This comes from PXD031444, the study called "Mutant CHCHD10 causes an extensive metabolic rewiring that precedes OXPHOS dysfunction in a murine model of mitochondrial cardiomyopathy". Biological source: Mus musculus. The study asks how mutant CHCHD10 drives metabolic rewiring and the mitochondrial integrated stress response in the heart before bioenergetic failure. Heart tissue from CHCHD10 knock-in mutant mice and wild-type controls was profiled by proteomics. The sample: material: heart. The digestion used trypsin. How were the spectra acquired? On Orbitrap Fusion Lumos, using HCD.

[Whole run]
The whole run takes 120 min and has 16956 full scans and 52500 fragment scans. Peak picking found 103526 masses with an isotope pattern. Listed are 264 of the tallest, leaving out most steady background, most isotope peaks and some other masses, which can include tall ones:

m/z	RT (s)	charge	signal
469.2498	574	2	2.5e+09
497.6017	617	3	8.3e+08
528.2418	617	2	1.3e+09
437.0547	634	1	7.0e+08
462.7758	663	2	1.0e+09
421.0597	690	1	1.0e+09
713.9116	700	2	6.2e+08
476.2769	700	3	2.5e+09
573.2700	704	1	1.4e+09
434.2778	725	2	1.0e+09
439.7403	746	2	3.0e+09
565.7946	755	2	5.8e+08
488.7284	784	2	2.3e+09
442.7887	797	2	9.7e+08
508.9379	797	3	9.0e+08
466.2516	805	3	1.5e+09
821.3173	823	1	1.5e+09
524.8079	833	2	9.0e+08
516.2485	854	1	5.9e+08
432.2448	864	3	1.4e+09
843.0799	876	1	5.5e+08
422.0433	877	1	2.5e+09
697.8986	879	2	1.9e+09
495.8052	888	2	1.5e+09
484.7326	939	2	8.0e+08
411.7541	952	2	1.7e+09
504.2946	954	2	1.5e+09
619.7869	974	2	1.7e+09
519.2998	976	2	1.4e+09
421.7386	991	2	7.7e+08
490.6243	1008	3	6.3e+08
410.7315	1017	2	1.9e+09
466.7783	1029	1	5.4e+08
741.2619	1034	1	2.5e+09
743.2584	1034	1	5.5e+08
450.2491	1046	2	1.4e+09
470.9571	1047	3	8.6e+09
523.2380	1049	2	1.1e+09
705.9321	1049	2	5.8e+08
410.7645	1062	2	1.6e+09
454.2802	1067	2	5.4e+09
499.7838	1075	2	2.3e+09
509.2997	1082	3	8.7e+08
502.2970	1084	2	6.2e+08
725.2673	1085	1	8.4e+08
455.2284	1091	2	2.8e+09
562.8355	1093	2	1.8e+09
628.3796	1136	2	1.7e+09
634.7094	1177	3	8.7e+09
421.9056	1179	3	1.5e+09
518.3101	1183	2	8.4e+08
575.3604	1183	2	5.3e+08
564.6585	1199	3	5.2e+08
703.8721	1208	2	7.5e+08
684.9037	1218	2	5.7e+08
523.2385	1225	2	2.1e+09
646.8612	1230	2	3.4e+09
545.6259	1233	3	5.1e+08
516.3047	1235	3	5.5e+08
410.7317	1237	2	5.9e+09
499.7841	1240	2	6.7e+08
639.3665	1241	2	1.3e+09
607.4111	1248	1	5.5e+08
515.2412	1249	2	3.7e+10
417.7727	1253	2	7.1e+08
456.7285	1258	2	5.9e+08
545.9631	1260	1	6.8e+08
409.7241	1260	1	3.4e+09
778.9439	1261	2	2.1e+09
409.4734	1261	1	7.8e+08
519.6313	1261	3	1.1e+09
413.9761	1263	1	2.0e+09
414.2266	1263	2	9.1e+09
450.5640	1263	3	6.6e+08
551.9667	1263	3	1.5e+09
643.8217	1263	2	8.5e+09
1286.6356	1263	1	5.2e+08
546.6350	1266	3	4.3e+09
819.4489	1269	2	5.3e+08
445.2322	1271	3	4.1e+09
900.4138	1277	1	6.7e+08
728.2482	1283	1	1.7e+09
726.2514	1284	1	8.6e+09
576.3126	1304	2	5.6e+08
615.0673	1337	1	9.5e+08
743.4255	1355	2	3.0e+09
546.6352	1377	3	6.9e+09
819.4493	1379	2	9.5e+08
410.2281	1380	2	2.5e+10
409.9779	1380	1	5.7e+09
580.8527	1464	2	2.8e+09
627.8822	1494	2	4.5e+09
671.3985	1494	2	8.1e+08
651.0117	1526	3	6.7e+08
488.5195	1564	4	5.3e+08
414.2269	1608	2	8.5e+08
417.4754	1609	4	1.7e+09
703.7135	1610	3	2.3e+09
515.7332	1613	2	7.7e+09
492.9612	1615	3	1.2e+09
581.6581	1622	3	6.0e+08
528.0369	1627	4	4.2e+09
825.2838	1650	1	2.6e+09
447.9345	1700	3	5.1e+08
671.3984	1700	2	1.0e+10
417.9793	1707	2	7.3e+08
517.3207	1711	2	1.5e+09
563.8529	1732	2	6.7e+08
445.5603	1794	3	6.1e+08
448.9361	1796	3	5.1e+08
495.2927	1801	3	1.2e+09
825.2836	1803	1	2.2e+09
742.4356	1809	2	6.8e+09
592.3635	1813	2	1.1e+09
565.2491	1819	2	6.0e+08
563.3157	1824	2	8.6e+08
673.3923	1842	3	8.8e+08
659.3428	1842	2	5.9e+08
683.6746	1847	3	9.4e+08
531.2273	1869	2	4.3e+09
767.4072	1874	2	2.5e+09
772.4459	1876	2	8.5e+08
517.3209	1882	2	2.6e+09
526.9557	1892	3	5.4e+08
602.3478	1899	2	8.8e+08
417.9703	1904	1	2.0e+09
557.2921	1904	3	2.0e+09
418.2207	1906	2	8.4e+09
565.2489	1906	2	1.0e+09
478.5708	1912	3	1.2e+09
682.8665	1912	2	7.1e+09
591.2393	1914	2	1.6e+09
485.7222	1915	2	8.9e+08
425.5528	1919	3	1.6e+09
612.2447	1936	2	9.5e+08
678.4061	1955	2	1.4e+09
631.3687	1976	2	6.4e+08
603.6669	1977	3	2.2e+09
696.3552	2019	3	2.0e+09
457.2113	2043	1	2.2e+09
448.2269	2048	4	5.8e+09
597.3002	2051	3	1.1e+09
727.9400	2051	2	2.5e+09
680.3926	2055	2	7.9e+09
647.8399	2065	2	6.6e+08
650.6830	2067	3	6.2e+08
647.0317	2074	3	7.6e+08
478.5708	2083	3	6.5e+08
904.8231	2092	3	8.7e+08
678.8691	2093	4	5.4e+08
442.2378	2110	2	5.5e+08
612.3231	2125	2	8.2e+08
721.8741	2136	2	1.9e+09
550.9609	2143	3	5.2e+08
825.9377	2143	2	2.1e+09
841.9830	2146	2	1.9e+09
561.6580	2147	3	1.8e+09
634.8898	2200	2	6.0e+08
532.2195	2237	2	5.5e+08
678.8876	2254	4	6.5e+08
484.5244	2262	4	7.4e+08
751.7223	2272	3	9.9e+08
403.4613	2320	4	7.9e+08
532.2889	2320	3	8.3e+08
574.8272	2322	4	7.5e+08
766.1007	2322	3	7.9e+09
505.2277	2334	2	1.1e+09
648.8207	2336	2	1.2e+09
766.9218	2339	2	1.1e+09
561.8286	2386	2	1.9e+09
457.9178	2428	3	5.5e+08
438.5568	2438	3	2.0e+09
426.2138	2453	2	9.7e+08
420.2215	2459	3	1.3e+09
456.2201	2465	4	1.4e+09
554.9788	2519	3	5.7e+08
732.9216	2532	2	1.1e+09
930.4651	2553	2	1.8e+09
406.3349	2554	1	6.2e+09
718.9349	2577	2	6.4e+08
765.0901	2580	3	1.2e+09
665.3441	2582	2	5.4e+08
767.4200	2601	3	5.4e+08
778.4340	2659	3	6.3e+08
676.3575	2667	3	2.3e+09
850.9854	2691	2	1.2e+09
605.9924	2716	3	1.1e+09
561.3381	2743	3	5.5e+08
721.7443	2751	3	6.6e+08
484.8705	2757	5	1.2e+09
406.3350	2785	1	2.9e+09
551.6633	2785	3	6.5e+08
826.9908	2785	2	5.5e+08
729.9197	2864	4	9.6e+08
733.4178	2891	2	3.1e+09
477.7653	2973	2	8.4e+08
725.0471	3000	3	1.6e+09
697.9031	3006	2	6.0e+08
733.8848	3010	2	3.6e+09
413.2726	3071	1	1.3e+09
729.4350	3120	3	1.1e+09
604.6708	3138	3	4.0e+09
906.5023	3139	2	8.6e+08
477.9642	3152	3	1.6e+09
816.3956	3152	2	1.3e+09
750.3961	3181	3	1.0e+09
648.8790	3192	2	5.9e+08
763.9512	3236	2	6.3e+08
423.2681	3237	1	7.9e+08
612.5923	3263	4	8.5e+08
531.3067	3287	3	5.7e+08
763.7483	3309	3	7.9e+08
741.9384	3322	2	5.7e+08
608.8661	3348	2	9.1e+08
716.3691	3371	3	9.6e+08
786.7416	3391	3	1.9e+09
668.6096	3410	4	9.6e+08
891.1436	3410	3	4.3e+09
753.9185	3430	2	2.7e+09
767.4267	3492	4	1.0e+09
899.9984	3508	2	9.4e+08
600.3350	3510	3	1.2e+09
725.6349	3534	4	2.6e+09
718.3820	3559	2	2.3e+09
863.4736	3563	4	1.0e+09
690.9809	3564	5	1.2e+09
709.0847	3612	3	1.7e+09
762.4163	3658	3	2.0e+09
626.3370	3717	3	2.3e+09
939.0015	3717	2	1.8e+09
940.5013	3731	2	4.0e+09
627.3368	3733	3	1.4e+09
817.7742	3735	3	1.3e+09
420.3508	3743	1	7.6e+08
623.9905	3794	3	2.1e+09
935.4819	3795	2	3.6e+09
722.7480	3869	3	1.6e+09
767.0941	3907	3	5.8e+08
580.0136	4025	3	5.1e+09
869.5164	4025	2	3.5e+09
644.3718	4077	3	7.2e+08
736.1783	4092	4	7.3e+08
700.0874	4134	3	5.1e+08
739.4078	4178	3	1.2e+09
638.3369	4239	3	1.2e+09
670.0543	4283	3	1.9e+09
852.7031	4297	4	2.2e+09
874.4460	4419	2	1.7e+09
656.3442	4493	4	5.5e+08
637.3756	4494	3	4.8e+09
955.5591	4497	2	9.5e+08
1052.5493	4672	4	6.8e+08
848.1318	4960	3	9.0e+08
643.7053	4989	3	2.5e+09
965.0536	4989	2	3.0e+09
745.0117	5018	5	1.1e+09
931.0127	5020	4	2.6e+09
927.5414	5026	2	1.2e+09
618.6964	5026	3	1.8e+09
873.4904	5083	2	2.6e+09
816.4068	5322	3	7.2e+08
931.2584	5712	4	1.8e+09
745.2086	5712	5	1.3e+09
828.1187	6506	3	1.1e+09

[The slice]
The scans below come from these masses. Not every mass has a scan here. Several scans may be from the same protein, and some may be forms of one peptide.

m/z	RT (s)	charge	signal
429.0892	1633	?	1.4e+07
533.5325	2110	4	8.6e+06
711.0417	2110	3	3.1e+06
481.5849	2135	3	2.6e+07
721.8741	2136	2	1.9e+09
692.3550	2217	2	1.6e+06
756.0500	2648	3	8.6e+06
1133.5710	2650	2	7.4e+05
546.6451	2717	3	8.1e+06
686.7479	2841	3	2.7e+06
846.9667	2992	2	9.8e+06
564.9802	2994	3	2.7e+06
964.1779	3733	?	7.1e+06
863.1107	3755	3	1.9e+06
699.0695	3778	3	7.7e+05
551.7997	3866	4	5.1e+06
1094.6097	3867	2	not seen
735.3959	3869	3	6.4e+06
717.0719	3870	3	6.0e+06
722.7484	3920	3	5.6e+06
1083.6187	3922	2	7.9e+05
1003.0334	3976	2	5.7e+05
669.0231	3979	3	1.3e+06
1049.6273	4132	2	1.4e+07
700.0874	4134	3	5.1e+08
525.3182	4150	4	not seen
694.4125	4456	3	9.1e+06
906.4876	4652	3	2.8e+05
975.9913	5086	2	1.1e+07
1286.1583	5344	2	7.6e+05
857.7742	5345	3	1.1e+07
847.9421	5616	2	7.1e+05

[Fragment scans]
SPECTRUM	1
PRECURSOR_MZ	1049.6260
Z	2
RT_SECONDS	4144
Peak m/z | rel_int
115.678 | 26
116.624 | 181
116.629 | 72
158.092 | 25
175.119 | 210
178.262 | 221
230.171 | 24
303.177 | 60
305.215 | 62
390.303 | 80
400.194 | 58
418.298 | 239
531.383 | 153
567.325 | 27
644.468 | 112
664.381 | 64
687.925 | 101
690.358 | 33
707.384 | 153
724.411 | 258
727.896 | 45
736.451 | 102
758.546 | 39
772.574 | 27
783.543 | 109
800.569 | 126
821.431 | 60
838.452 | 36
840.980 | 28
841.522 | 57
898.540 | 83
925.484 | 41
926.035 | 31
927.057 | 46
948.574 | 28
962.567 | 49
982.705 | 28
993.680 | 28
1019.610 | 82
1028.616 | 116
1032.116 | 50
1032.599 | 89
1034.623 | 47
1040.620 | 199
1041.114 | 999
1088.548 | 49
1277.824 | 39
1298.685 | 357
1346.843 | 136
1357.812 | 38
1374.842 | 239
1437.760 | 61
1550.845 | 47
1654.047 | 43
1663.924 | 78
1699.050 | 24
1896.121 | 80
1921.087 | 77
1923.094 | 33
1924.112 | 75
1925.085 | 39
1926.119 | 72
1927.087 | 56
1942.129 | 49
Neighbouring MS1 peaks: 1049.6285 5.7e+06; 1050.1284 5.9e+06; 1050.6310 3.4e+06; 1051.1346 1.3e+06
Likeliest peptide: (tmtpro)-ILIRPLYSNPPLNGAR
Conf.: confident, 99%
From: Aspartate aminotransferase, mitochondrial (Got2, P05202)
Assignments: {"y1": 175.119, "y3": 303.177, "y7": 724.411, "y8": 838.452, "y9": 925.484, "y10": 1088.548, "y12": 1298.685, "y13++": 727.896, "y15++": 840.980, "b1": 418.298, "b2": 531.383, "b3": 644.468, "b4": 800.569, "b9": 1374.842, "b9++": 687.925, "b10++": 736.451, "b12++": 841.522, "b13++": 898.540, "b14++": 927.057, "b15++": 962.567, "y1-NH3": 158.092, "y4-NH3": 400.194, "y7-NH3": 707.384, "y8-NH3": 821.431, "y13-NH3": 1437.760, "y14-NH3": 1550.845, "y15-NH3": 1663.924, "b4-NH3": 783.543, "b6-NH3": 993.680, "b9-NH3": 1357.812, "a1": 390.303, "a4": 772.574, "a9": 1346.843, "precursor-H2O++": 1040.620, "precursor-NH3++": 1041.114, "intact tag": 305.215}

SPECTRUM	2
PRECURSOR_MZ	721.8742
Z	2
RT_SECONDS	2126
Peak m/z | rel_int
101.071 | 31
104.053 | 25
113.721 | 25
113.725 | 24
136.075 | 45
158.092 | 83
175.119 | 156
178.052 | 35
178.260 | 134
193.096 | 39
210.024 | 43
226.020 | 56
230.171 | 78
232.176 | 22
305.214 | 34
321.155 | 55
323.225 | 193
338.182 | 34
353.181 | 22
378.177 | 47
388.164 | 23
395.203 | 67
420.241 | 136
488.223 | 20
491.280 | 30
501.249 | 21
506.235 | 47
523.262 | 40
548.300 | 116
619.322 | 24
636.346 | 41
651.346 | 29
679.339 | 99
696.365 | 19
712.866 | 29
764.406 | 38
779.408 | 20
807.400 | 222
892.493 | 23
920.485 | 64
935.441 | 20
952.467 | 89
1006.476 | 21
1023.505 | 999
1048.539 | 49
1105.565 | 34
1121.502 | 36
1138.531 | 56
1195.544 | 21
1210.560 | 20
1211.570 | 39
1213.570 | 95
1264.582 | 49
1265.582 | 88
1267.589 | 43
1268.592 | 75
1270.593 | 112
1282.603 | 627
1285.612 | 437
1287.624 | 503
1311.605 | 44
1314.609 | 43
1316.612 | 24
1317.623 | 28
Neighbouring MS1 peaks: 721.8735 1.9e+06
Likeliest peptide: (tmtpro)-DAGMQLQGYR
Conf.: confident, 99%
From: Aspartate aminotransferase, mitochondrial (Got2, P05202)
Assignments: {"y1": 175.119, "y2": 338.182, "y3": 395.203, "y4": 523.262, "y5": 636.346, "y6": 764.406, "y8": 952.467, "y9": 1023.505, "b1": 420.241, "b2": 491.280, "b3": 548.300, "b4": 679.339, "b5": 807.400, "b6": 920.485, "b7": 1048.539, "b8": 1105.565, "y1-NH3": 158.092, "y2-NH3": 321.155, "y3-NH3": 378.177, "y4-NH3": 506.235, "y5-NH3": 619.322, "y8-NH3": 935.441, "y9-NH3": 1006.476, "a4": 651.346, "a5": 779.408, "a6": 892.493, "precursor-H2O++": 712.866, "AGMQ internal": 388.164, "MQLQ internal": 501.249, "imm Q": 101.071, "imm M": 104.053, "imm Y": 136.075, "intact tag": 305.214}

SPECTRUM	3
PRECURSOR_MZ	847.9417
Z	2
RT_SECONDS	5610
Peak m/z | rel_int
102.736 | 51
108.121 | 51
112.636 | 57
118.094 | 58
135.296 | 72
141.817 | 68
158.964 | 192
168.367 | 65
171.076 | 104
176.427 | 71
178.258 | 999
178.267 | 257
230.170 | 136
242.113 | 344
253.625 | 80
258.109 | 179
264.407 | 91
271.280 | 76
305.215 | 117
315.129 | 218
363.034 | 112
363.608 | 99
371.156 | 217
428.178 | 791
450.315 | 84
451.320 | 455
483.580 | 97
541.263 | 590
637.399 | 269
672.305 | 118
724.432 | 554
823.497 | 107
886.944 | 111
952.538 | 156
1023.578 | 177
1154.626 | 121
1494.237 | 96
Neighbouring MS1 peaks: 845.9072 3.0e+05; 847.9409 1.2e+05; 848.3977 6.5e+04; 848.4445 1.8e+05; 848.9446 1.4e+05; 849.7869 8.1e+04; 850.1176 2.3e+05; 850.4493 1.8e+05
Likeliest peptide: (ac)-AGAEGLMAEVSWK(tmtpro)
Conf.: confident, 99%
From: Phosphorylase b kinase regulatory subunit (Phkb, A0AAQ4VMQ4)
Assignments: {"y1": 451.320, "y2": 637.399, "y3": 724.432, "y4": 823.497, "y5": 952.538, "y6": 1023.578, "y7": 1154.626, "b2": 171.076, "b3": 242.113, "b4": 371.156, "b5": 428.178, "b6": 541.263, "b7": 672.305, "GAE internal": 258.109, "GAEG internal": 315.129, "intact tag": 305.215}

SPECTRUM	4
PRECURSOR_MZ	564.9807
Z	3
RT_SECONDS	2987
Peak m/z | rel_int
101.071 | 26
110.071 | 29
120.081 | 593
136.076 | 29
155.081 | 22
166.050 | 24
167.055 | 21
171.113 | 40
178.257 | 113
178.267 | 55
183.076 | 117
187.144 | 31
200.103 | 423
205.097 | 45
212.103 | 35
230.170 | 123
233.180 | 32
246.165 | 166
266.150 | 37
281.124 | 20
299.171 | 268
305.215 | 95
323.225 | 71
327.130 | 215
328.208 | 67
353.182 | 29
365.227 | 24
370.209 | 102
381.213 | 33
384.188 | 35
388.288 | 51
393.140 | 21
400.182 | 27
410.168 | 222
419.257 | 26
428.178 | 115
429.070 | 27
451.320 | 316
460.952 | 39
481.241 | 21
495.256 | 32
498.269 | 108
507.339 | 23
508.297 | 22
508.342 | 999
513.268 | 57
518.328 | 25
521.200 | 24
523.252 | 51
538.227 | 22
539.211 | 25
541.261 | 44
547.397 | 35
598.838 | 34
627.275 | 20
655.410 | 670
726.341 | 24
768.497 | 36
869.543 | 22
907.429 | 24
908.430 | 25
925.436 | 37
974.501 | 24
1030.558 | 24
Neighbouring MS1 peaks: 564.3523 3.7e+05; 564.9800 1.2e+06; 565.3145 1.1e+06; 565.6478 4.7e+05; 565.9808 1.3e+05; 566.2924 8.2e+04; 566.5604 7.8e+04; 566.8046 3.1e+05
Likeliest peptide: AQVAQPGGDTIFGK(tmtpro)
Conf.: confident, 99%
From: Adenosine 5'-monophosphoramidase HINT1 (Hint1, P70349)
Assignments: {"y1": 451.320, "y2": 508.342, "y3": 655.410, "y3++": 328.208, "y4": 768.497, "y5": 869.543, "b2": 200.103, "b3": 299.171, "b4": 370.209, "b5": 498.269, "b10": 925.436, "b2-NH3": 183.076, "b4-NH3": 353.182, "b5-NH3": 481.241, "b10-H2O": 907.429, "PG internal": 155.081, "VA internal": 171.113, "FG internal": 205.097, "PGG internal": 212.103, "PGGD internal": 327.130, "PGGDT internal": 428.178, "PGGDTI internal": 541.261, "imm Q": 101.071, "imm F": 120.081, "intact tag": 305.215, "b10-H2O M+1": 908.430}

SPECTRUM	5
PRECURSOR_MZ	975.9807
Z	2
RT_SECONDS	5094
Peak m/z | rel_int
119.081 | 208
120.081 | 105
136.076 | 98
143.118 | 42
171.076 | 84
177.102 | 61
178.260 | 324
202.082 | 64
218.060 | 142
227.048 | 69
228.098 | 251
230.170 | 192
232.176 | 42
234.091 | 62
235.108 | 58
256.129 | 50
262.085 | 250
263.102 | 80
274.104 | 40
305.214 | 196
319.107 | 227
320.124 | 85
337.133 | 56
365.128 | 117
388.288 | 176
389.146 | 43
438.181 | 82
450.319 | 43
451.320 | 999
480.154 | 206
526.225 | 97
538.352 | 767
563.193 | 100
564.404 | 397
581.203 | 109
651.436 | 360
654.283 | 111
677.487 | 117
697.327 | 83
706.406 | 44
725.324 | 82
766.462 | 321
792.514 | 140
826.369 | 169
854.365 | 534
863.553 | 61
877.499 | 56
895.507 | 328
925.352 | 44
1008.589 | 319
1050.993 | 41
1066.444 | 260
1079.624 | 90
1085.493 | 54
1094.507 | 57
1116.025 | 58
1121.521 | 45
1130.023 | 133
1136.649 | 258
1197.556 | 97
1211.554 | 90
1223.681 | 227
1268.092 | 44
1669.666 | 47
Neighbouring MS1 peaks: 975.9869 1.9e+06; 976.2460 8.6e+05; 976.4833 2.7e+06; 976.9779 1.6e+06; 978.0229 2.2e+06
Likeliest peptide: TC(cam)GFDFSGALEDISK(tmtpro)
Conf.: confident, 99%
From: Aspartate aminotransferase, mitochondrial (Got2, P05202)
Assignments: {"y1": 451.320, "y2": 538.352, "y3": 651.436, "y4": 766.462, "y5": 895.507, "y6": 1008.589, "y7": 1079.624, "y8": 1136.649, "y9": 1223.681, "b2": 262.085, "b3": 319.107, "b5": 581.203, "y5-H2O": 877.499, "b5-H2O": 563.193, "b9-H2O": 925.352, "a2": 234.091, "C(cam)G internal": 218.060, "FS internal": 235.108, "FD internal": 263.102, "GFD internal": 320.124, "C(cam)GF internal": 365.128, "C(cam)GFD internal": 480.154, "imm F": 120.081, "intact tag": 305.214}

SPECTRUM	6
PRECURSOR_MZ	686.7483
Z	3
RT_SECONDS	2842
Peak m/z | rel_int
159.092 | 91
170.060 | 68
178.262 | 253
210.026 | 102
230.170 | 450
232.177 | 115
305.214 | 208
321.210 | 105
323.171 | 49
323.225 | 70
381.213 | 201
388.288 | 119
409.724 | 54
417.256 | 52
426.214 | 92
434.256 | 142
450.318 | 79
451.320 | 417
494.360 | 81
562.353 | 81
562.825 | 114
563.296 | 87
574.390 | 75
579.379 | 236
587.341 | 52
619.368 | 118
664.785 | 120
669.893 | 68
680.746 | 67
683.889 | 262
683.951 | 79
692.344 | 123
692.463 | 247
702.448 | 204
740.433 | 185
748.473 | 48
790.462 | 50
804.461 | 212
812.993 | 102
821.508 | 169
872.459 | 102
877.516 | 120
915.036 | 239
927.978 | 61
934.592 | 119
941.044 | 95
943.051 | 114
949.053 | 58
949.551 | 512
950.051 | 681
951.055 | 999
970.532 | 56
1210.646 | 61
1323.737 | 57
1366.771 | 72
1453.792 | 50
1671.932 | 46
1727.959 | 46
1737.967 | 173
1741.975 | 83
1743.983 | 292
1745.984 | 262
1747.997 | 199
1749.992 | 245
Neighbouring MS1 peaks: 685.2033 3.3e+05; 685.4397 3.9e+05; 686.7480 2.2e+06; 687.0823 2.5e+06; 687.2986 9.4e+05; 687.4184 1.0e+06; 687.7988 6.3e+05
Likeliest peptide: (tmtpro)-EEEK(tmtpro)LELQK(tmtpro)
Conf.: confident, 99%
From: U5 small nuclear ribonucleoprotein 200 kDa helicase (Snrnp200, Q6P4T2)
Assignments: {"y1": 451.320, "y2": 579.379, "y3": 692.463, "y4": 821.508, "y5": 934.592, "y6++": 683.951, "y7++": 748.473, "y8++": 812.993, "b1": 434.256, "b2": 563.296, "b3": 692.344, "b4++": 562.825, "b5++": 619.368, "b6": 1366.771, "b6++": 683.889, "b7++": 740.433, "b8++": 804.461, "y2-NH3": 562.353, "precursor-H2O+++": 680.746, "intact tag": 305.214}

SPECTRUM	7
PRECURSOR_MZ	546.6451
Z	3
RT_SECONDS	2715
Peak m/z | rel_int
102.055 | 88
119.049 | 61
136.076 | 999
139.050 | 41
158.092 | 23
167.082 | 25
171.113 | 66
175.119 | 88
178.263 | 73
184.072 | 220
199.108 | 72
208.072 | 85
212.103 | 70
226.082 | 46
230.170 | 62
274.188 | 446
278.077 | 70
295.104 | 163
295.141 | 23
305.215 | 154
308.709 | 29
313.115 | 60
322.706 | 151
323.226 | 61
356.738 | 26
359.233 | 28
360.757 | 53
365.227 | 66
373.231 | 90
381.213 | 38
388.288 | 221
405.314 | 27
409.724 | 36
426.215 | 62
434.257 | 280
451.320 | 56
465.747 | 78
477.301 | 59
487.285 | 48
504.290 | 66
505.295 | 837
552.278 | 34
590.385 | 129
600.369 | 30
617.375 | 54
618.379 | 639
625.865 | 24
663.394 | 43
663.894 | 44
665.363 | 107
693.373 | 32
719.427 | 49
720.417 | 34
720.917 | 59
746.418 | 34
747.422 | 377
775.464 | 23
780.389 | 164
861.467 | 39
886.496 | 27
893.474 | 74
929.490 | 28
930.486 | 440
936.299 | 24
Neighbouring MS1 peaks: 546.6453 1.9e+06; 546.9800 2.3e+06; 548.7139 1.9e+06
Likeliest peptide: TPNK(tmtpro)IDLYDVR
Conf.: confident, 99%
From: Voltage-dependent calcium channel subunit alpha-2/delta-1 (Cacna2d1, O08532)
Assignments: {"y1": 175.119, "y2": 274.188, "y4": 552.278, "y5": 665.363, "y6": 780.389, "y7": 893.474, "y8++": 663.394, "y9++": 720.417, "b2": 199.108, "b4++": 373.231, "b6++": 487.285, "y1-NH3": 158.092, "b3-H2O": 295.141, "a2": 171.113, "NK(tmtpro)ID internal": 775.464, "imm Y": 136.076, "intact tag": 305.215, "y8++ M+1": 663.894, "y9++ M+1": 720.917}

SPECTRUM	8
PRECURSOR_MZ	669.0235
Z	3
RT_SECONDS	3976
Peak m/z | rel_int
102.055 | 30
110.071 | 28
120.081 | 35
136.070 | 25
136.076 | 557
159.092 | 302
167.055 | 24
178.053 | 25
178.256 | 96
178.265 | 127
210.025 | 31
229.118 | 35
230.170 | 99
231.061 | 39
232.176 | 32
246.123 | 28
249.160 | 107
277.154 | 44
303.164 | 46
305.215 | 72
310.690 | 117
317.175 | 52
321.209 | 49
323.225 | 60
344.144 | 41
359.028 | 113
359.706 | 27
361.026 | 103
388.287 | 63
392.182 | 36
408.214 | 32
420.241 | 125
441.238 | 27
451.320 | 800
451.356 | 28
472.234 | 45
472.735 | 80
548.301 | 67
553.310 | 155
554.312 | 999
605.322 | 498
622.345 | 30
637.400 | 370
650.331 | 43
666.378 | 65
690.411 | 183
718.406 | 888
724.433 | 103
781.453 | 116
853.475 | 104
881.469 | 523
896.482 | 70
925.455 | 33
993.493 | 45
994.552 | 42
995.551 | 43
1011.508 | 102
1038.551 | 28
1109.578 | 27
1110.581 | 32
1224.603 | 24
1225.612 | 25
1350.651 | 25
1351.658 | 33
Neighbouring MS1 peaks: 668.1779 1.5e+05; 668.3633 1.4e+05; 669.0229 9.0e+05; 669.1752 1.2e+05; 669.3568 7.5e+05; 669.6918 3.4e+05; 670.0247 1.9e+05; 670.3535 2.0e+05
Likeliest peptide: (tmtpro)-DQGLYIN(deam)DGSWK(tmtpro)
Conf.: confident, 99%
From: Nicotinamide/nicotinic acid mononucleotide adenylyltransferase 3 (Nmnat3, Q99JR6)
Assignments: {"y1": 451.320, "y2": 637.400, "y3": 724.433, "y4": 781.453, "y5": 896.482, "y6": 1011.508, "b1": 420.241, "b2": 548.301, "b3": 605.322, "b4": 718.406, "b5": 881.469, "b6": 994.552, "b7": 1109.578, "b8": 1224.603, "y2-NH3++": 310.690, "y6-H2O": 993.493, "b10-H2O": 1350.651, "a4": 690.411, "a5": 853.475, "IN(deam) internal": 229.118, "N(deam)D internal": 231.061, "LY-CO internal": 249.160, "LY internal": 277.154, "IN(deam)D internal": 344.144, "YIN(deam) internal": 392.182, "imm Y": 136.076, "imm W": 159.092, "intact tag": 305.215, "b6 M+1": 995.551, "b7 M+1": 1110.581, "b8 M+1": 1225.612, "b10-H2O M+1": 1351.658}

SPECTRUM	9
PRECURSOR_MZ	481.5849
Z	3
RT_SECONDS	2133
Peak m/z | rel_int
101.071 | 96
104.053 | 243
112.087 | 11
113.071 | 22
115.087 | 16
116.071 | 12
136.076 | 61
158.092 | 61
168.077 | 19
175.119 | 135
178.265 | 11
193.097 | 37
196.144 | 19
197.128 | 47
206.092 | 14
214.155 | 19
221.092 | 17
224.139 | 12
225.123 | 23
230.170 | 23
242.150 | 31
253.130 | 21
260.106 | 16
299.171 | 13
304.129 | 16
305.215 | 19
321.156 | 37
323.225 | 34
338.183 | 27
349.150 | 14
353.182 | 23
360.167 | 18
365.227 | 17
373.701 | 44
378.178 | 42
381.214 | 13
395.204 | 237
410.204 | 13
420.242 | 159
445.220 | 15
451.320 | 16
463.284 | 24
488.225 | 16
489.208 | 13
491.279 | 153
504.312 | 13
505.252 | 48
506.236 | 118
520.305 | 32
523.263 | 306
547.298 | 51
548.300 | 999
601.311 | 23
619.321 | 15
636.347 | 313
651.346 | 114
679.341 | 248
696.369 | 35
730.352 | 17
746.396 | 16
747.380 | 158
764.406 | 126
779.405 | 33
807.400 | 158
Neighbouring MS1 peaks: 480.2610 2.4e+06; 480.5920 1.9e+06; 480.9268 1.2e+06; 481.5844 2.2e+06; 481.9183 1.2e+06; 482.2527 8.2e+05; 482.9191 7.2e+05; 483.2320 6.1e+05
Same neutral mass as scan 2, in a different charge state and at about the same time. Shared peaks include scan 2's b4, b5, y1, y2, y3, y4, y5 and y6.
Likeliest peptide: (tmtpro)-DAGMQLQGYR
Conf.: confident, 99%
From: Aspartate aminotransferase, mitochondrial (Got2, P05202)
Assignments: {"y1": 175.119, "y2": 338.183, "y3": 395.204, "y4": 523.263, "y5": 636.347, "y6": 764.406, "b1": 420.242, "b2": 491.279, "b3": 548.300, "b4": 679.341, "b5": 807.400, "y1-NH3": 158.092, "y2-NH3": 321.156, "y3-NH3": 378.178, "y4-H2O": 505.252, "y4-NH3": 506.236, "y5-NH3": 619.321, "y6-NH3": 747.380, "a2": 463.284, "a3": 520.305, "a4": 651.346, "a5": 779.405, "GY-CO internal": 193.097, "QL-CO internal": 214.155, "GY internal": 221.092, "QL internal": 242.150, "MQ internal": 260.106, "LQG internal": 299.171, "QGY internal": 349.150, "imm Q": 101.071, "imm M": 104.053, "imm R-NH3": 112.087, "imm Y": 136.076, "intact tag": 305.215}

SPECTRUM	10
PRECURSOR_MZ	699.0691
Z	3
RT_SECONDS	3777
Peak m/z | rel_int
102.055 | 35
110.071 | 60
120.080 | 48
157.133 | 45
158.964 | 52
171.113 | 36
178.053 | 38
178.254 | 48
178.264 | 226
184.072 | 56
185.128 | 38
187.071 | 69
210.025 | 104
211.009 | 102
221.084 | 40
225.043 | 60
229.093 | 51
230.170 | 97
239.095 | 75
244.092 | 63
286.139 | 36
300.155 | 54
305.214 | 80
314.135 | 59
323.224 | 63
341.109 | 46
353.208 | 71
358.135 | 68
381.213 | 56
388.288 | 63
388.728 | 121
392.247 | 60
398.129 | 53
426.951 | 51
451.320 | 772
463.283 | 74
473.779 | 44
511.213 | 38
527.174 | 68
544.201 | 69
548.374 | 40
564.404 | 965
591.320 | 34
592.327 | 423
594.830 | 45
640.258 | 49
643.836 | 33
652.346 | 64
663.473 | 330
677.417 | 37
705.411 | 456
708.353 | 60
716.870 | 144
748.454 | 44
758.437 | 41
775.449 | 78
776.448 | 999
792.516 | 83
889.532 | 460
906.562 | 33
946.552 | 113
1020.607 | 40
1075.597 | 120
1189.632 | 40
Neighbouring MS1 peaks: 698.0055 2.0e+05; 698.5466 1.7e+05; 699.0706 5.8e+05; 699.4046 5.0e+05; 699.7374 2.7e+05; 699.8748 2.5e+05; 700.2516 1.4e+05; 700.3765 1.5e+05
Likeliest peptide: (tmtpro)-SAELALGENNEVLK(tmtpro)
Conf.: confident, 99%
From: Aspartate aminotransferase, mitochondrial (Got2, P05202)
Assignments: {"y1": 451.320, "y2": 564.404, "y3": 663.473, "y4": 792.516, "y5": 906.562, "y6": 1020.607, "b1": 392.247, "b2": 463.283, "b3": 592.327, "b4": 705.411, "b5": 776.448, "b6": 889.532, "b7": 946.552, "b8": 1075.597, "b9": 1189.632, "y8-H2O++": 594.830, "b5-H2O": 758.437, "a4": 677.417, "a5": 748.454, "LA-CO internal": 157.133, "LG internal": 171.113, "LA internal": 185.128, "GE internal": 187.071, "NN internal": 229.093, "EN internal": 244.092, "LGE internal": 300.155, "ENN internal": 358.135, "imm E": 102.055, "intact tag": 305.214}

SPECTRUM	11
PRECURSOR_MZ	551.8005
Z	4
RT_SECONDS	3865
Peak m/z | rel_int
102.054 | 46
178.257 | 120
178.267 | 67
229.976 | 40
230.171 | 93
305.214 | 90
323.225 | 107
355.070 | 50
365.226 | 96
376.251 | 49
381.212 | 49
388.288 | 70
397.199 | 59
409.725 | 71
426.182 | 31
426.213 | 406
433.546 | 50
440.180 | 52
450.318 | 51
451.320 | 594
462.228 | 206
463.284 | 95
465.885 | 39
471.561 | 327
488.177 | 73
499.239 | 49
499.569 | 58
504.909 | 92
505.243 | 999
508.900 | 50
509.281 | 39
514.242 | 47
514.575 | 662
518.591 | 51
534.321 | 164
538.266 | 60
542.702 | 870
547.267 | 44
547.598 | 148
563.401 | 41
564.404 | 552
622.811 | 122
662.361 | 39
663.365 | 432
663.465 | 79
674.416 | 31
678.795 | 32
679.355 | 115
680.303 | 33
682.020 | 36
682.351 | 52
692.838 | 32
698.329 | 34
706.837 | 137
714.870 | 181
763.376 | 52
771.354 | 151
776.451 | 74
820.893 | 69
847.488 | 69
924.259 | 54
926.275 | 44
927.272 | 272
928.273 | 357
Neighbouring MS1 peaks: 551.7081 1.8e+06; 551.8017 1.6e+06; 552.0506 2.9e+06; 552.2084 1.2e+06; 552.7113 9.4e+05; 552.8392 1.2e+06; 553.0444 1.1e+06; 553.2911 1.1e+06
Likeliest peptide: (tmtpro)-ASAELALGENNEVLK(tmtpro), carrying a calcium ion in place of two protons (+37.947 Da) at an undetermined site
Conf.: probable, 90%
From: Aspartate aminotransferase, mitochondrial (Got2, P05202)
Assignments: {"y1": 451.320, "y2": 564.404, "y8++": 622.811, "y9++": 679.355, "y10++": 714.870, "b1": 376.251, "b2": 463.284, "b3": 534.321, "b4": 663.365, "b5": 776.451, "b6": 847.488, "imm E": 102.054, "intact tag": 305.214}

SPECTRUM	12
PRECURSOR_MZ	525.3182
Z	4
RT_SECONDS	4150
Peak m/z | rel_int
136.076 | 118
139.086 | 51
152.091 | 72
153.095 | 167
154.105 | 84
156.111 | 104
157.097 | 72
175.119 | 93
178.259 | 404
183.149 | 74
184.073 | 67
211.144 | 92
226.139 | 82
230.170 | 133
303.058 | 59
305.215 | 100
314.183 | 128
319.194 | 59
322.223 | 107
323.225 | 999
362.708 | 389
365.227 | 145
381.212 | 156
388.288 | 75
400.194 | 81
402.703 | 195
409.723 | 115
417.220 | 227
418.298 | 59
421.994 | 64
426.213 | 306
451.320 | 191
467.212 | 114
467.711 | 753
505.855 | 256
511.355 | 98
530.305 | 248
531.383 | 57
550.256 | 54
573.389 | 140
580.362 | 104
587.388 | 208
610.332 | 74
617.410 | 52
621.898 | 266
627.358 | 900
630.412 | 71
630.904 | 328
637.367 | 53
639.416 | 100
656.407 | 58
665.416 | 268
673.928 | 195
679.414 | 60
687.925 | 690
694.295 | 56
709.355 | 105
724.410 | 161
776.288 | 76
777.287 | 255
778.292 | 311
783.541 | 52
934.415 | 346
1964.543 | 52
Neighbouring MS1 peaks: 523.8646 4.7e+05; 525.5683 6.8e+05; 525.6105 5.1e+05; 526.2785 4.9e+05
The same neutral mass as scan 1, at another charge and at about the same time. The peaks in common include scan 1's b1, b2, b9++, y1 and y7.
Likeliest peptide: (tmtpro)-ILIRPLYSNPPLNGAR
Conf.: confident, 99%
From: Aspartate aminotransferase, mitochondrial (Got2, P05202)
Assignments: {"y1": 175.119, "y3++": 152.091, "y4": 417.220, "y5": 530.305, "y6": 627.358, "y6++": 314.183, "y7": 724.410, "y7++": 362.708, "b1": 418.298, "b2": 531.383, "b6++": 505.855, "b7++": 587.388, "b8++": 630.904, "b9++": 687.925, "y4-NH3": 400.194, "y6-NH3": 610.332, "b4-NH3": 783.541, "b8-H2O++": 621.898, "b9-NH3++": 679.414, "imm Y": 136.076, "intact tag": 305.215}

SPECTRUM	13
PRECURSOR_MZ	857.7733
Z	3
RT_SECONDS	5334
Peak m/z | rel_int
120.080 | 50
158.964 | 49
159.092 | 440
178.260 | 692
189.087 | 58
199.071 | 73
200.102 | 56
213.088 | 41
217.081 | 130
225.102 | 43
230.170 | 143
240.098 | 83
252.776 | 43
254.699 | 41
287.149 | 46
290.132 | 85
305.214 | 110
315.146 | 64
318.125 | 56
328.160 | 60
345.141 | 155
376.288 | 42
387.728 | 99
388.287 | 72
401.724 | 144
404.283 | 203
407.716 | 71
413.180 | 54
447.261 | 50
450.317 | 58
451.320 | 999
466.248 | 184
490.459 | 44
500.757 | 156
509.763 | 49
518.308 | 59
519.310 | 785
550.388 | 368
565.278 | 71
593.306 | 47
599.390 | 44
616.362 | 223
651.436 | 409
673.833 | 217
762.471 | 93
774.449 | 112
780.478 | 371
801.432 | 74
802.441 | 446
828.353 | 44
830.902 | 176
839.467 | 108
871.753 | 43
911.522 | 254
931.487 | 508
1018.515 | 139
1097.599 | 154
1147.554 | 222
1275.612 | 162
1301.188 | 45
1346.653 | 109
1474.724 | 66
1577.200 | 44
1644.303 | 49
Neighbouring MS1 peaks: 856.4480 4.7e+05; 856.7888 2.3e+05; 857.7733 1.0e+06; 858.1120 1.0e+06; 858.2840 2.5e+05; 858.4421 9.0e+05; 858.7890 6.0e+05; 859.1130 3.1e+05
Likeliest peptide: (tmtpro)-VDPWESEQAQWMETVK(tmtpro)
Conf.: confident, 99%
From: Nicotinamide/nicotinic acid mononucleotide adenylyltransferase 3 (Nmnat3, Q99JR6)
Assignments: {"y1": 451.320, "y2": 550.388, "y3": 651.436, "y4": 780.478, "y5": 911.522, "y6": 1097.599, "b1": 404.283, "b2": 519.310, "b3": 616.362, "b4": 802.441, "b5": 931.487, "b6": 1018.515, "b7": 1147.554, "b8": 1275.612, "b9": 1346.653, "b10": 1474.724, "y4-H2O": 762.471, "y5-H2O++": 447.261, "a1": 376.288, "a4": 774.449, "ES-CO internal": 189.087, "ES-H2O internal": 199.071, "QA internal": 200.102, "DP internal": 213.088, "ES internal": 217.081, "QW-CO internal": 287.149, "WM-CO internal": 290.132, "QW internal": 315.146, "WM internal": 318.125, "QAQ internal": 328.160, "SEQ internal": 345.141, "PWE internal": 413.180, "imm W": 159.092, "intact tag": 305.214}

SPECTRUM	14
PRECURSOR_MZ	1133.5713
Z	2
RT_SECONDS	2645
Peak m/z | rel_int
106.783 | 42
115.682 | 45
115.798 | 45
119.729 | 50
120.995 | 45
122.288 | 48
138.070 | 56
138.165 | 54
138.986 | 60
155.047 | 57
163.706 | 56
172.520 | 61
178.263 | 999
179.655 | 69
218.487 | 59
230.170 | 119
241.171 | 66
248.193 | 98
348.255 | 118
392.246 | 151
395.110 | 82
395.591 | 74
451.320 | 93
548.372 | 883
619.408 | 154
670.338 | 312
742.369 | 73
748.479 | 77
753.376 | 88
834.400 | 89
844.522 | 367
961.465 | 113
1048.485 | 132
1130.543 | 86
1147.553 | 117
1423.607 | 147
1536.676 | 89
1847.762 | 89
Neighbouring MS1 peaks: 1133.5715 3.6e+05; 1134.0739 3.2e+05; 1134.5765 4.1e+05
Likeliest peptide: (tmtpro)-SYDYQSVC(cam)DPGAAPK(tmtpro)
Conf.: confident, 99%
From: Voltage-dependent calcium channel subunit alpha-2/delta-1 (Cacna2d1, O08532)
Assignments: {"y1": 451.320, "y2": 548.372, "y3": 619.408, "y6": 844.522, "b1": 392.246, "b3": 670.338, "b5": 961.465, "b6": 1048.485, "b7": 1147.553, "b7-NH3": 1130.543}

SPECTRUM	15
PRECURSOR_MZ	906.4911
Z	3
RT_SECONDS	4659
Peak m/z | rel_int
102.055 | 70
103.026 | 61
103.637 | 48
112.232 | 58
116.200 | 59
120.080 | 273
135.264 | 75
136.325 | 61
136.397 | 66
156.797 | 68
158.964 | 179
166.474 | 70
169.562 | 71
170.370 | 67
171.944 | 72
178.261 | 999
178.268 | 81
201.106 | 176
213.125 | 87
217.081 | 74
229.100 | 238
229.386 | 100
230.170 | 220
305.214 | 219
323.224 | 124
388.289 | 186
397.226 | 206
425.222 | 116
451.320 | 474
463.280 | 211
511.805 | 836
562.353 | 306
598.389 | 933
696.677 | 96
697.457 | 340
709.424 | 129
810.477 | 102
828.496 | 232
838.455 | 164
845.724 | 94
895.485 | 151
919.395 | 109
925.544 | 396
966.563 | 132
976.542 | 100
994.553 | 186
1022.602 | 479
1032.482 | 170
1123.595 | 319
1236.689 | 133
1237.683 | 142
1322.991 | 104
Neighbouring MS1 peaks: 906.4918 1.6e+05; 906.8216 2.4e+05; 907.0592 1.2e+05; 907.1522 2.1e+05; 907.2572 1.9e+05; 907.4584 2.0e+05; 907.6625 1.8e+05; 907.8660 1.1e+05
Likeliest peptide: EK(tmtpro)FEGVELNTDEPPMVFK(tmtpro)
Conf.: probable, 90%
From: Ubiquitin carboxyl-terminal hydrolase 14 (Usp14, Q9JMA1)
Assignments: {"y1": 451.320, "y2": 598.389, "y3": 697.457, "y4": 828.496, "y5": 925.544, "y5++": 463.280, "y6": 1022.602, "y6++": 511.805, "b2": 562.353, "b3": 709.424, "b4": 838.455, "b5": 895.485, "b6": 994.553, "b7": 1123.595, "b8": 1236.689, "b6-H2O": 976.542, "a1": 102.055, "a6": 966.563, "PM-CO internal": 201.106, "TD internal": 217.081, "PM internal": 229.100, "PPMV internal": 425.222, "imm F": 120.080, "intact tag": 305.214, "b8 M+1": 1237.683}

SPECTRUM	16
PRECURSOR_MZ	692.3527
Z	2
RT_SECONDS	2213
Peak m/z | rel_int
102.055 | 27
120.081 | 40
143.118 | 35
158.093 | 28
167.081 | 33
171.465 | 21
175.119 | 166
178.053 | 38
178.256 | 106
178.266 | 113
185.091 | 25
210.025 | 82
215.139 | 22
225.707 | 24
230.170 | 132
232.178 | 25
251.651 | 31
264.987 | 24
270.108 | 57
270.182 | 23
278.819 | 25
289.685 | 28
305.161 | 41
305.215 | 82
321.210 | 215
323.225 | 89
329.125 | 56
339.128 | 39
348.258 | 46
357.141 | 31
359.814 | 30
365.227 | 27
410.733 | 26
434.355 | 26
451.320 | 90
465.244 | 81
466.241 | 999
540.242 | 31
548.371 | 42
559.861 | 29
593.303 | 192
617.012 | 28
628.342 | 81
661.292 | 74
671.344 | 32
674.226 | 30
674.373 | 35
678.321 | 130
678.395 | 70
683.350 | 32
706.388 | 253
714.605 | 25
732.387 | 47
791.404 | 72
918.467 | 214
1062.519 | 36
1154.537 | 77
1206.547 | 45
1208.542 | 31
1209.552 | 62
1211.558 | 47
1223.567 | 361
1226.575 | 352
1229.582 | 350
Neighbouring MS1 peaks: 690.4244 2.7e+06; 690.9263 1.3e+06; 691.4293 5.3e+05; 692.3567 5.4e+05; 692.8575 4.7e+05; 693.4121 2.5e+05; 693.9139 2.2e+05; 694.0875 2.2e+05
Likeliest peptide: (tmtpro)-C(cam)QLPDGSFR
Conf.: confident, 99%
From: U5 small nuclear ribonucleoprotein 200 kDa helicase (Snrnp200, Q6P4T2)
Assignments: {"y1": 175.119, "y4": 466.241, "y6": 678.321, "y7": 791.404, "b1": 465.244, "b2": 593.303, "b3": 706.388, "b5": 918.467, "b7": 1062.519, "y1-NH3": 158.093, "y2-NH3": 305.161, "y6-NH3": 661.292, "a3": 678.395, "precursor-H2O++": 683.350, "PDG internal": 270.108, "PDGS internal": 357.141, "imm F": 120.081, "intact tag": 305.215}

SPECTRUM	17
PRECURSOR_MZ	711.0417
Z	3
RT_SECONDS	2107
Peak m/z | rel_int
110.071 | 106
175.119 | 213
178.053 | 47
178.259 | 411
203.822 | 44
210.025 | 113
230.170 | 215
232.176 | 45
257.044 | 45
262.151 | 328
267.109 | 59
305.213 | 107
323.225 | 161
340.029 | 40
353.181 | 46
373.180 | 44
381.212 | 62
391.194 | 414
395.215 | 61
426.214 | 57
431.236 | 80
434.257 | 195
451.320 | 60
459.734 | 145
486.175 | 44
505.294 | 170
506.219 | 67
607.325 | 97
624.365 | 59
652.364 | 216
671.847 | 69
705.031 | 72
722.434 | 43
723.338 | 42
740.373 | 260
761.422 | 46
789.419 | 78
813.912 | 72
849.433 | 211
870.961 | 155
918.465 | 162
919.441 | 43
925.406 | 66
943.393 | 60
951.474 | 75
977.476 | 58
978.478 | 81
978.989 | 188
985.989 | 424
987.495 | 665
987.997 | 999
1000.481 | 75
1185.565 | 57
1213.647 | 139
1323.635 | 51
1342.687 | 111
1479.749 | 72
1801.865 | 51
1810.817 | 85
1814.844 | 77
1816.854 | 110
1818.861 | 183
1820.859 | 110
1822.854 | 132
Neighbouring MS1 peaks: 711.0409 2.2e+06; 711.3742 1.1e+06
Likeliest peptide: (tmtpro)-EAFHEFQK(tmtpro)DESR
Conf.: confident, 99%
From: Phosphorylase b kinase regulatory subunit (Phkb, A0AAQ4VMQ4)
Assignments: {"y1": 175.119, "y2": 262.151, "y3": 391.194, "y4": 506.219, "y7": 1213.647, "y7++": 607.325, "y8": 1342.687, "y8++": 671.847, "y9": 1479.749, "y9++": 740.373, "y10++": 813.912, "y11++": 849.433, "b1": 434.257, "b2": 505.294, "b3": 652.364, "b4": 789.419, "b4++": 395.215, "b5": 918.465, "b5++": 459.734, "b9++": 870.961, "b11++": 978.989, "y3-H2O": 373.180, "a3": 624.365, "a4": 761.422, "precursor-H2O+++": 705.031, "HE internal": 267.109, "imm H": 110.071, "intact tag": 305.213}

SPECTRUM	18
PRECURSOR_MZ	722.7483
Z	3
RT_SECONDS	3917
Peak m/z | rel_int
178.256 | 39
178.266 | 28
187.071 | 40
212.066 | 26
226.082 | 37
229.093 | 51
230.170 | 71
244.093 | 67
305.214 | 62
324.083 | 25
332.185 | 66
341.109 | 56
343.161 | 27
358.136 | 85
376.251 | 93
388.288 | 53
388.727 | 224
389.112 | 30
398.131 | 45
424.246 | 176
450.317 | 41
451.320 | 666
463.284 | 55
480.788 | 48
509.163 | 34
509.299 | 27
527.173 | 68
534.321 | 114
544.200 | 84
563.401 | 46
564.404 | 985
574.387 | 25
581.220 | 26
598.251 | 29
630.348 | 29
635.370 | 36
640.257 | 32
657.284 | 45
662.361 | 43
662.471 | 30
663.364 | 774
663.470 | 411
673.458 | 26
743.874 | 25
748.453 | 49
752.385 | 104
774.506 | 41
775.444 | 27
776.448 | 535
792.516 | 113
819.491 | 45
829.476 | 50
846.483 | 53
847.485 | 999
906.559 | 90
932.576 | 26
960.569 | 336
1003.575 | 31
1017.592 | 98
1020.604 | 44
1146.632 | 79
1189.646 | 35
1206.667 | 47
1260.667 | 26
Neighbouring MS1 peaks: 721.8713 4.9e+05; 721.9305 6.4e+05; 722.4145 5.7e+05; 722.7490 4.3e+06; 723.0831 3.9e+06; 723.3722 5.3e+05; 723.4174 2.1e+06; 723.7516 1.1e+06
Against scan 11, this peptide measures about 37.95 Da lighter. Shared peaks include that scan's b1, b2, b3, b4, b5, b6, y1 and y2.
Likeliest peptide: (tmtpro)-ASAELALGENNEVLK(tmtpro)
Conf.: confident, 99%
From: Aspartate aminotransferase, mitochondrial (Got2, P05202)
Assignments: {"y1": 451.320, "y2": 564.404, "y3": 663.470, "y4": 792.516, "y5": 906.559, "y6": 1020.604, "y8": 1206.667, "b1": 376.251, "b2": 463.284, "b3": 534.321, "b4": 663.364, "b5": 776.448, "b6": 847.485, "b7": 960.569, "b8": 1017.592, "b9": 1146.632, "b10": 1260.667, "y4-H2O": 774.506, "y6-NH3": 1003.575, "y8-NH3": 1189.646, "b6-H2O": 829.476, "a4": 635.370, "a5": 748.453, "a6": 819.491, "a7": 932.576, "GE internal": 187.071, "EN-H2O internal": 226.082, "NN internal": 229.093, "EN internal": 244.093, "NEV internal": 343.161, "ENN internal": 358.136, "intact tag": 305.214}

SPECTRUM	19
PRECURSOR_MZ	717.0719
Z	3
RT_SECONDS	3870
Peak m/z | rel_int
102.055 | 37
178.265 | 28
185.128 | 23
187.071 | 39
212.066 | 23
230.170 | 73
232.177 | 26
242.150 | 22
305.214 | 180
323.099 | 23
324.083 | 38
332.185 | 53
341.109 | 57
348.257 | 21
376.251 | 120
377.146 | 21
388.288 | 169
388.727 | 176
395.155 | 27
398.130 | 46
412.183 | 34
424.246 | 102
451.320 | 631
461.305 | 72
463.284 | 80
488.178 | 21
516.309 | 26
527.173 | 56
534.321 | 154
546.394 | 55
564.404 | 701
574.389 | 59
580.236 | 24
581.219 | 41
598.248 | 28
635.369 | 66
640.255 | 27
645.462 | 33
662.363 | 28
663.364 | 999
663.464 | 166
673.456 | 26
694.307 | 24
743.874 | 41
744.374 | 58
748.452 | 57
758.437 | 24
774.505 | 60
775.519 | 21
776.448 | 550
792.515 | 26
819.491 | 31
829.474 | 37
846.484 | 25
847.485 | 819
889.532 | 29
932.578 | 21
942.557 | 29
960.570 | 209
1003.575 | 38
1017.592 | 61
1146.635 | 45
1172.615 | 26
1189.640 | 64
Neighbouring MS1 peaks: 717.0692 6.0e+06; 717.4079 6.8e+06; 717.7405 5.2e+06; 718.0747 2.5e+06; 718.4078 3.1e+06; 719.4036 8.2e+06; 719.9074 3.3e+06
Likeliest peptide: (tmtpro)-ASAELALGENN(-nh3)EVLK(tmtpro)
Conf.: possible, 50%
Runners-up: (tmtpro)-ASAELALGEN(-nh3)NEVLK(tmtpro) - unlikely, 25%
Too few site-determining ions to place the modification firmly.
From: Aspartate aminotransferase, mitochondrial (Got2, P05202), if the peptide is right
Assignments, assuming the first: {"y1": 451.320, "y2": 564.404, "y4": 792.515, "y5": 889.532, "y6": 1003.575, "y8": 1189.640, "b1": 376.251, "b2": 463.284, "b3": 534.321, "b4": 663.364, "b5": 776.448, "b6": 847.485, "b7": 960.570, "b8": 1017.592, "b9": 1146.635, "y2-H2O": 546.394, "y3-H2O": 645.462, "y4-H2O": 774.505, "y8-NH3": 1172.615, "b3-H2O": 516.309, "b5-H2O": 758.437, "b6-H2O": 829.474, "b7-H2O": 942.557, "a1": 348.257, "a4": 635.369, "a5": 748.452, "a6": 819.491, "a7": 932.578, "LA internal": 185.128, "GE internal": 187.071, "NN(-nh3) internal": 212.066, "ALG internal": 242.150, "ENN(-nh3)-H2O internal": 323.099, "ENN(-nh3) internal": 341.109, "GENN(-nh3) internal": 398.130, "imm E": 102.055, "intact tag": 305.214}

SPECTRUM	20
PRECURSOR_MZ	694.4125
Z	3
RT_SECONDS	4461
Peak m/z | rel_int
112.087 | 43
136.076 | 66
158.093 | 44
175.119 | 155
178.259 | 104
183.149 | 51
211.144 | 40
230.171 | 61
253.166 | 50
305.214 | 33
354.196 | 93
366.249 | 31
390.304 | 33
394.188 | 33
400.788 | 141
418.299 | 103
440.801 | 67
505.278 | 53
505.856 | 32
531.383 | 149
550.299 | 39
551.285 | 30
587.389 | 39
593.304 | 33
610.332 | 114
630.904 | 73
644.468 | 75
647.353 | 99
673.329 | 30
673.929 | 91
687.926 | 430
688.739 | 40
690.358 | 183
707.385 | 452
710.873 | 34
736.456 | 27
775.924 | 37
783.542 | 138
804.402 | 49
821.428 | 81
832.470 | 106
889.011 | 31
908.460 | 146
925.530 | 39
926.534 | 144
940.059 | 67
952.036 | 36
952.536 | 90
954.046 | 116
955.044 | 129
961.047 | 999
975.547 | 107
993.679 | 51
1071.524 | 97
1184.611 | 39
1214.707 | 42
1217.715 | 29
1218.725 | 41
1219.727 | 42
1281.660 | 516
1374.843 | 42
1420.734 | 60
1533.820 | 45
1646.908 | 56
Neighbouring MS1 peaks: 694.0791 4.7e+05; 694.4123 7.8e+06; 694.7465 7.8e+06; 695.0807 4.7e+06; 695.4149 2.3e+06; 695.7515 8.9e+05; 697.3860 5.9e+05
Compared with scan 1, the neutral mass is about 17.02 Da lighter. Recurring here: scan 1's b1, b2, b3, b9, b9++, b10++ and y1. Moved by the same mass: that scan's y7 to 707.385, y8 to 821.428, y9 to 908.460, y10 to 1071.524, y12 to 1281.660.
Likeliest peptide: (tmtpro)-ILIRPLYSNPPLN(-nh3)GAR
Conf.: likely, 70%
From: Aspartate aminotransferase, mitochondrial (Got2, P05202), if the peptide is right
Assignments: {"y1": 175.119, "y6": 610.332, "y7": 707.385, "y7++": 354.196, "y8": 821.428, "y9": 908.460, "y10": 1071.524, "y11": 1184.611, "y12": 1281.660, "y14++": 775.924, "y15++": 832.470, "b1": 418.299, "b2": 531.383, "b3": 644.468, "b4++": 400.788, "b6++": 505.856, "b7++": 587.389, "b8++": 630.904, "b9": 1374.843, "b9++": 687.926, "b10++": 736.456, "y1-NH3": 158.093, "y6-NH3": 593.304, "y7-NH3": 690.358, "y8-NH3": 804.402, "y13-NH3": 1420.734, "y13-NH3++": 710.873, "y14-NH3": 1533.820, "y15-NH3": 1646.908, "b4-NH3": 783.542, "b5-NH3++": 440.801, "b6-NH3": 993.679, "a1": 390.304, "precursor-NH3+++": 688.739, "PL-CO internal": 183.149, "PL internal": 211.144, "imm R-NH3": 112.087, "imm Y": 136.076, "intact tag": 305.214}

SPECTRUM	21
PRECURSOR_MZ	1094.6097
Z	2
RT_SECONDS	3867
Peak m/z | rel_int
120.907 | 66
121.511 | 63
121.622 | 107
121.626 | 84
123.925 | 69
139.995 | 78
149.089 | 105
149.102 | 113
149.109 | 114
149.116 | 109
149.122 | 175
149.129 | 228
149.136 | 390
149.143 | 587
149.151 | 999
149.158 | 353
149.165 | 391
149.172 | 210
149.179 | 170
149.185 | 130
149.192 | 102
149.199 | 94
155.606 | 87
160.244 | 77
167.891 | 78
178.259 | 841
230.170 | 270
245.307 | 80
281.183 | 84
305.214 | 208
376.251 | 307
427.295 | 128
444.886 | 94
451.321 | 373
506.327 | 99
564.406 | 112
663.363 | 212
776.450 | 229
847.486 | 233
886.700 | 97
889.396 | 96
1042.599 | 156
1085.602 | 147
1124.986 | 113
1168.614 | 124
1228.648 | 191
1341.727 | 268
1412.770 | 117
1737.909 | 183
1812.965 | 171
Against scan 18, this peptide measures about 21.98 Da heavier. Shared peaks include that scan's b1, b4, b5, b6, y1 and y2. Shifted by that mass: that scan's y8 to 1228.648.
Likeliest peptide: (tmtpro)-ASAELALGENNEVLK(tmtpro) with a sodium ion in place of a proton (+21.982 Da) (unlocalised)
Conf.: probable, 90%
From: Aspartate aminotransferase, mitochondrial (Got2, P05202)
Assignments: {"y1": 451.321, "y2": 564.406, "y8": 1228.648, "y9": 1341.727, "y10": 1412.770, "y14": 1812.965, "b1": 376.251, "b4": 663.363, "b5": 776.450, "b6": 847.486, "b14": 1737.909, "a3": 506.327, "precursor-H2O++": 1085.602, "intact tag": 305.214}

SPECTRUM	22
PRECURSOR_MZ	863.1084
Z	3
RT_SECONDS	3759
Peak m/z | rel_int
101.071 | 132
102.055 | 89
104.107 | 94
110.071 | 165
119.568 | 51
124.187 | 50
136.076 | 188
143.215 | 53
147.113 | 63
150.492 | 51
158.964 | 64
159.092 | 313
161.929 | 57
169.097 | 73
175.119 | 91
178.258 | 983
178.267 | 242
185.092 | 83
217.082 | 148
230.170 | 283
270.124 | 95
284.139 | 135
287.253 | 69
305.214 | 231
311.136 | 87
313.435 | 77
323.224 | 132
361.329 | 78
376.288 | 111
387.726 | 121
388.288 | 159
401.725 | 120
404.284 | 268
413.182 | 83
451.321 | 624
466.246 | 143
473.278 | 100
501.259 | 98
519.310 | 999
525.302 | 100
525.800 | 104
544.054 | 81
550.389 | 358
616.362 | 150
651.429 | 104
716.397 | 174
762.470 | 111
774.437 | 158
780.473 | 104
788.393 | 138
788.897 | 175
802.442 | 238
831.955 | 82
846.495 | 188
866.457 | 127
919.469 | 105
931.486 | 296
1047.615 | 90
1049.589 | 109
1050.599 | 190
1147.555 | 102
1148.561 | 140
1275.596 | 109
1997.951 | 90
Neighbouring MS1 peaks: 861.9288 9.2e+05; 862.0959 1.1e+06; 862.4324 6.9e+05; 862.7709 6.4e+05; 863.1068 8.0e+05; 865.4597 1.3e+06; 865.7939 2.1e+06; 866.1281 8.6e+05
Relative to scan 13, this peptide measures about 16.01 Da heavier. The peaks in common include scan 13's b3, b4, b5, b7, y1, y2, y3 and y4.
Likeliest peptide: (tmtpro)-VDPWESEQAQWM(ox)ETVK(tmtpro)
Conf.: confident, 99%
From: Nicotinamide/nicotinic acid mononucleotide adenylyltransferase 3 (Nmnat3, Q99JR6)
Assignments: {"y1": 451.321, "y2": 550.389, "y3": 651.429, "y4": 780.473, "b1": 404.284, "b2": 519.310, "b3": 616.362, "b4": 802.442, "b5": 931.486, "b7": 1147.555, "y4-H2O": 762.470, "y6-CH4SO": 1049.589, "a1": 376.288, "PWE internal": 413.182, "imm Q": 101.071, "imm E": 102.055, "imm W": 159.092, "intact tag": 305.214, "b7 M+1": 1148.561}

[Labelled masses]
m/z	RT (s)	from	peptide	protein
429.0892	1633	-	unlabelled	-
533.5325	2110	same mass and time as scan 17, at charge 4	(tmtpro)-EAFHEFQK(tmtpro)DESR	Phkb
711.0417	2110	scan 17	(tmtpro)-EAFHEFQK(tmtpro)DESR	Phkb
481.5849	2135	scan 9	(tmtpro)-DAGMQLQGYR	Got2
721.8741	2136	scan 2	(tmtpro)-DAGMQLQGYR	Got2
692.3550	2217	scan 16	(tmtpro)-C(cam)QLPDGSFR	Snrnp200
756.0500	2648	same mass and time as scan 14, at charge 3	(tmtpro)-SYDYQSVC(cam)DPGAAPK(tmtpro)	Cacna2d1
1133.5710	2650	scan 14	(tmtpro)-SYDYQSVC(cam)DPGAAPK(tmtpro)	Cacna2d1
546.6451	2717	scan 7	TPNK(tmtpro)IDLYDVR	Cacna2d1
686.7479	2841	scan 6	(tmtpro)-EEEK(tmtpro)LELQK(tmtpro)	Snrnp200
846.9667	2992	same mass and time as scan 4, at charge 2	AQVAQPGGDTIFGK(tmtpro)	Hint1
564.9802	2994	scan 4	AQVAQPGGDTIFGK(tmtpro)	Hint1
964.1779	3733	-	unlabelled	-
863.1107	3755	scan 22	(tmtpro)-VDPWESEQAQWM(ox)ETVK(tmtpro)	Nmnat3
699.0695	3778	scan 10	(tmtpro)-SAELALGENNEVLK(tmtpro)	Got2
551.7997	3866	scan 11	(tmtpro)-ASAELALGENNEVLK(tmtpro) with a calcium ion in place of two protons (+37.947 Da) (unlocalised)	Got2
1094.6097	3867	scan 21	(tmtpro)-ASAELALGENNEVLK(tmtpro) plus a sodium ion in place of a proton (+21.982 Da), site not determined	Got2
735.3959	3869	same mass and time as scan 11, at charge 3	(tmtpro)-ASAELALGENNEVLK(tmtpro) + a calcium ion in place of two protons (+37.947 Da) (site open)	Got2
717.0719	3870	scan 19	(tmtpro)-ASAELALGENN(-nh3)EVLK(tmtpro) (only a guess)	Got2, if the peptide is right
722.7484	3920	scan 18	(tmtpro)-ASAELALGENNEVLK(tmtpro)	Got2
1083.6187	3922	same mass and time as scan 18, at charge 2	(tmtpro)-ASAELALGENNEVLK(tmtpro)	Got2
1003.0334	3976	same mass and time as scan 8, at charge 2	(tmtpro)-DQGLYIN(deam)DGSWK(tmtpro)	Nmnat3
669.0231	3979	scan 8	(tmtpro)-DQGLYIN(deam)DGSWK(tmtpro)	Nmnat3
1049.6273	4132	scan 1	(tmtpro)-ILIRPLYSNPPLNGAR	Got2
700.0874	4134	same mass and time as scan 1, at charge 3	(tmtpro)-ILIRPLYSNPPLNGAR	Got2
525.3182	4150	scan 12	(tmtpro)-ILIRPLYSNPPLNGAR	Got2
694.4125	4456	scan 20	(tmtpro)-ILIRPLYSNPPLN(-nh3)GAR (uncertain)	Got2, if the peptide is right
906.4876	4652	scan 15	EK(tmtpro)FEGVELNTDEPPMVFK(tmtpro)	Usp14
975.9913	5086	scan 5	TC(cam)GFDFSGALEDISK(tmtpro)	Got2
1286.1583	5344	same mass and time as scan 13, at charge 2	(tmtpro)-VDPWESEQAQWMETVK(tmtpro)	Nmnat3
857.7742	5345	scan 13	(tmtpro)-VDPWESEQAQWMETVK(tmtpro)	Nmnat3
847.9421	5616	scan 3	(ac)-AGAEGLMAEVSWK(tmtpro)	Phkb

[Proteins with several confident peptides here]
- Scans 1, 2, 5, 9, 10, 11, 12, 18 and 21: 5 peptides of Aspartate aminotransferase, mitochondrial (Got2, P05202). These scans cover residues 108-122, 171-180, 186-200 and 310-325 of its 430 residues. Scans 19 and 20 may belong here too.
- Scans 3 and 17: 2 peptides of Phosphorylase b kinase regulatory subunit (Phkb, A0AAQ4VMQ4). These scans cover residues 2-14 and 1030-1041 of its 1093 residues.
- Scans 6 and 16: 2 peptides of U5 small nuclear ribonucleoprotein 200 kDa helicase (Snrnp200, Q6P4T2). These scans cover residues 428-436 and 1031-1039 of its 2136 residues.
- Scans 7 and 14: 2 peptides of Voltage-dependent calcium channel subunit alpha-2/delta-1 (Cacna2d1, O08532). These scans cover residues 229-239 and 897-911 of its 1103 residues.
- Scans 8, 13 and 22: 2 peptides of Nicotinamide/nicotinic acid mononucleotide adenylyltransferase 3 (Nmnat3, Q99JR6). These scans cover residues 80-95 and 228-239 of its 245 residues.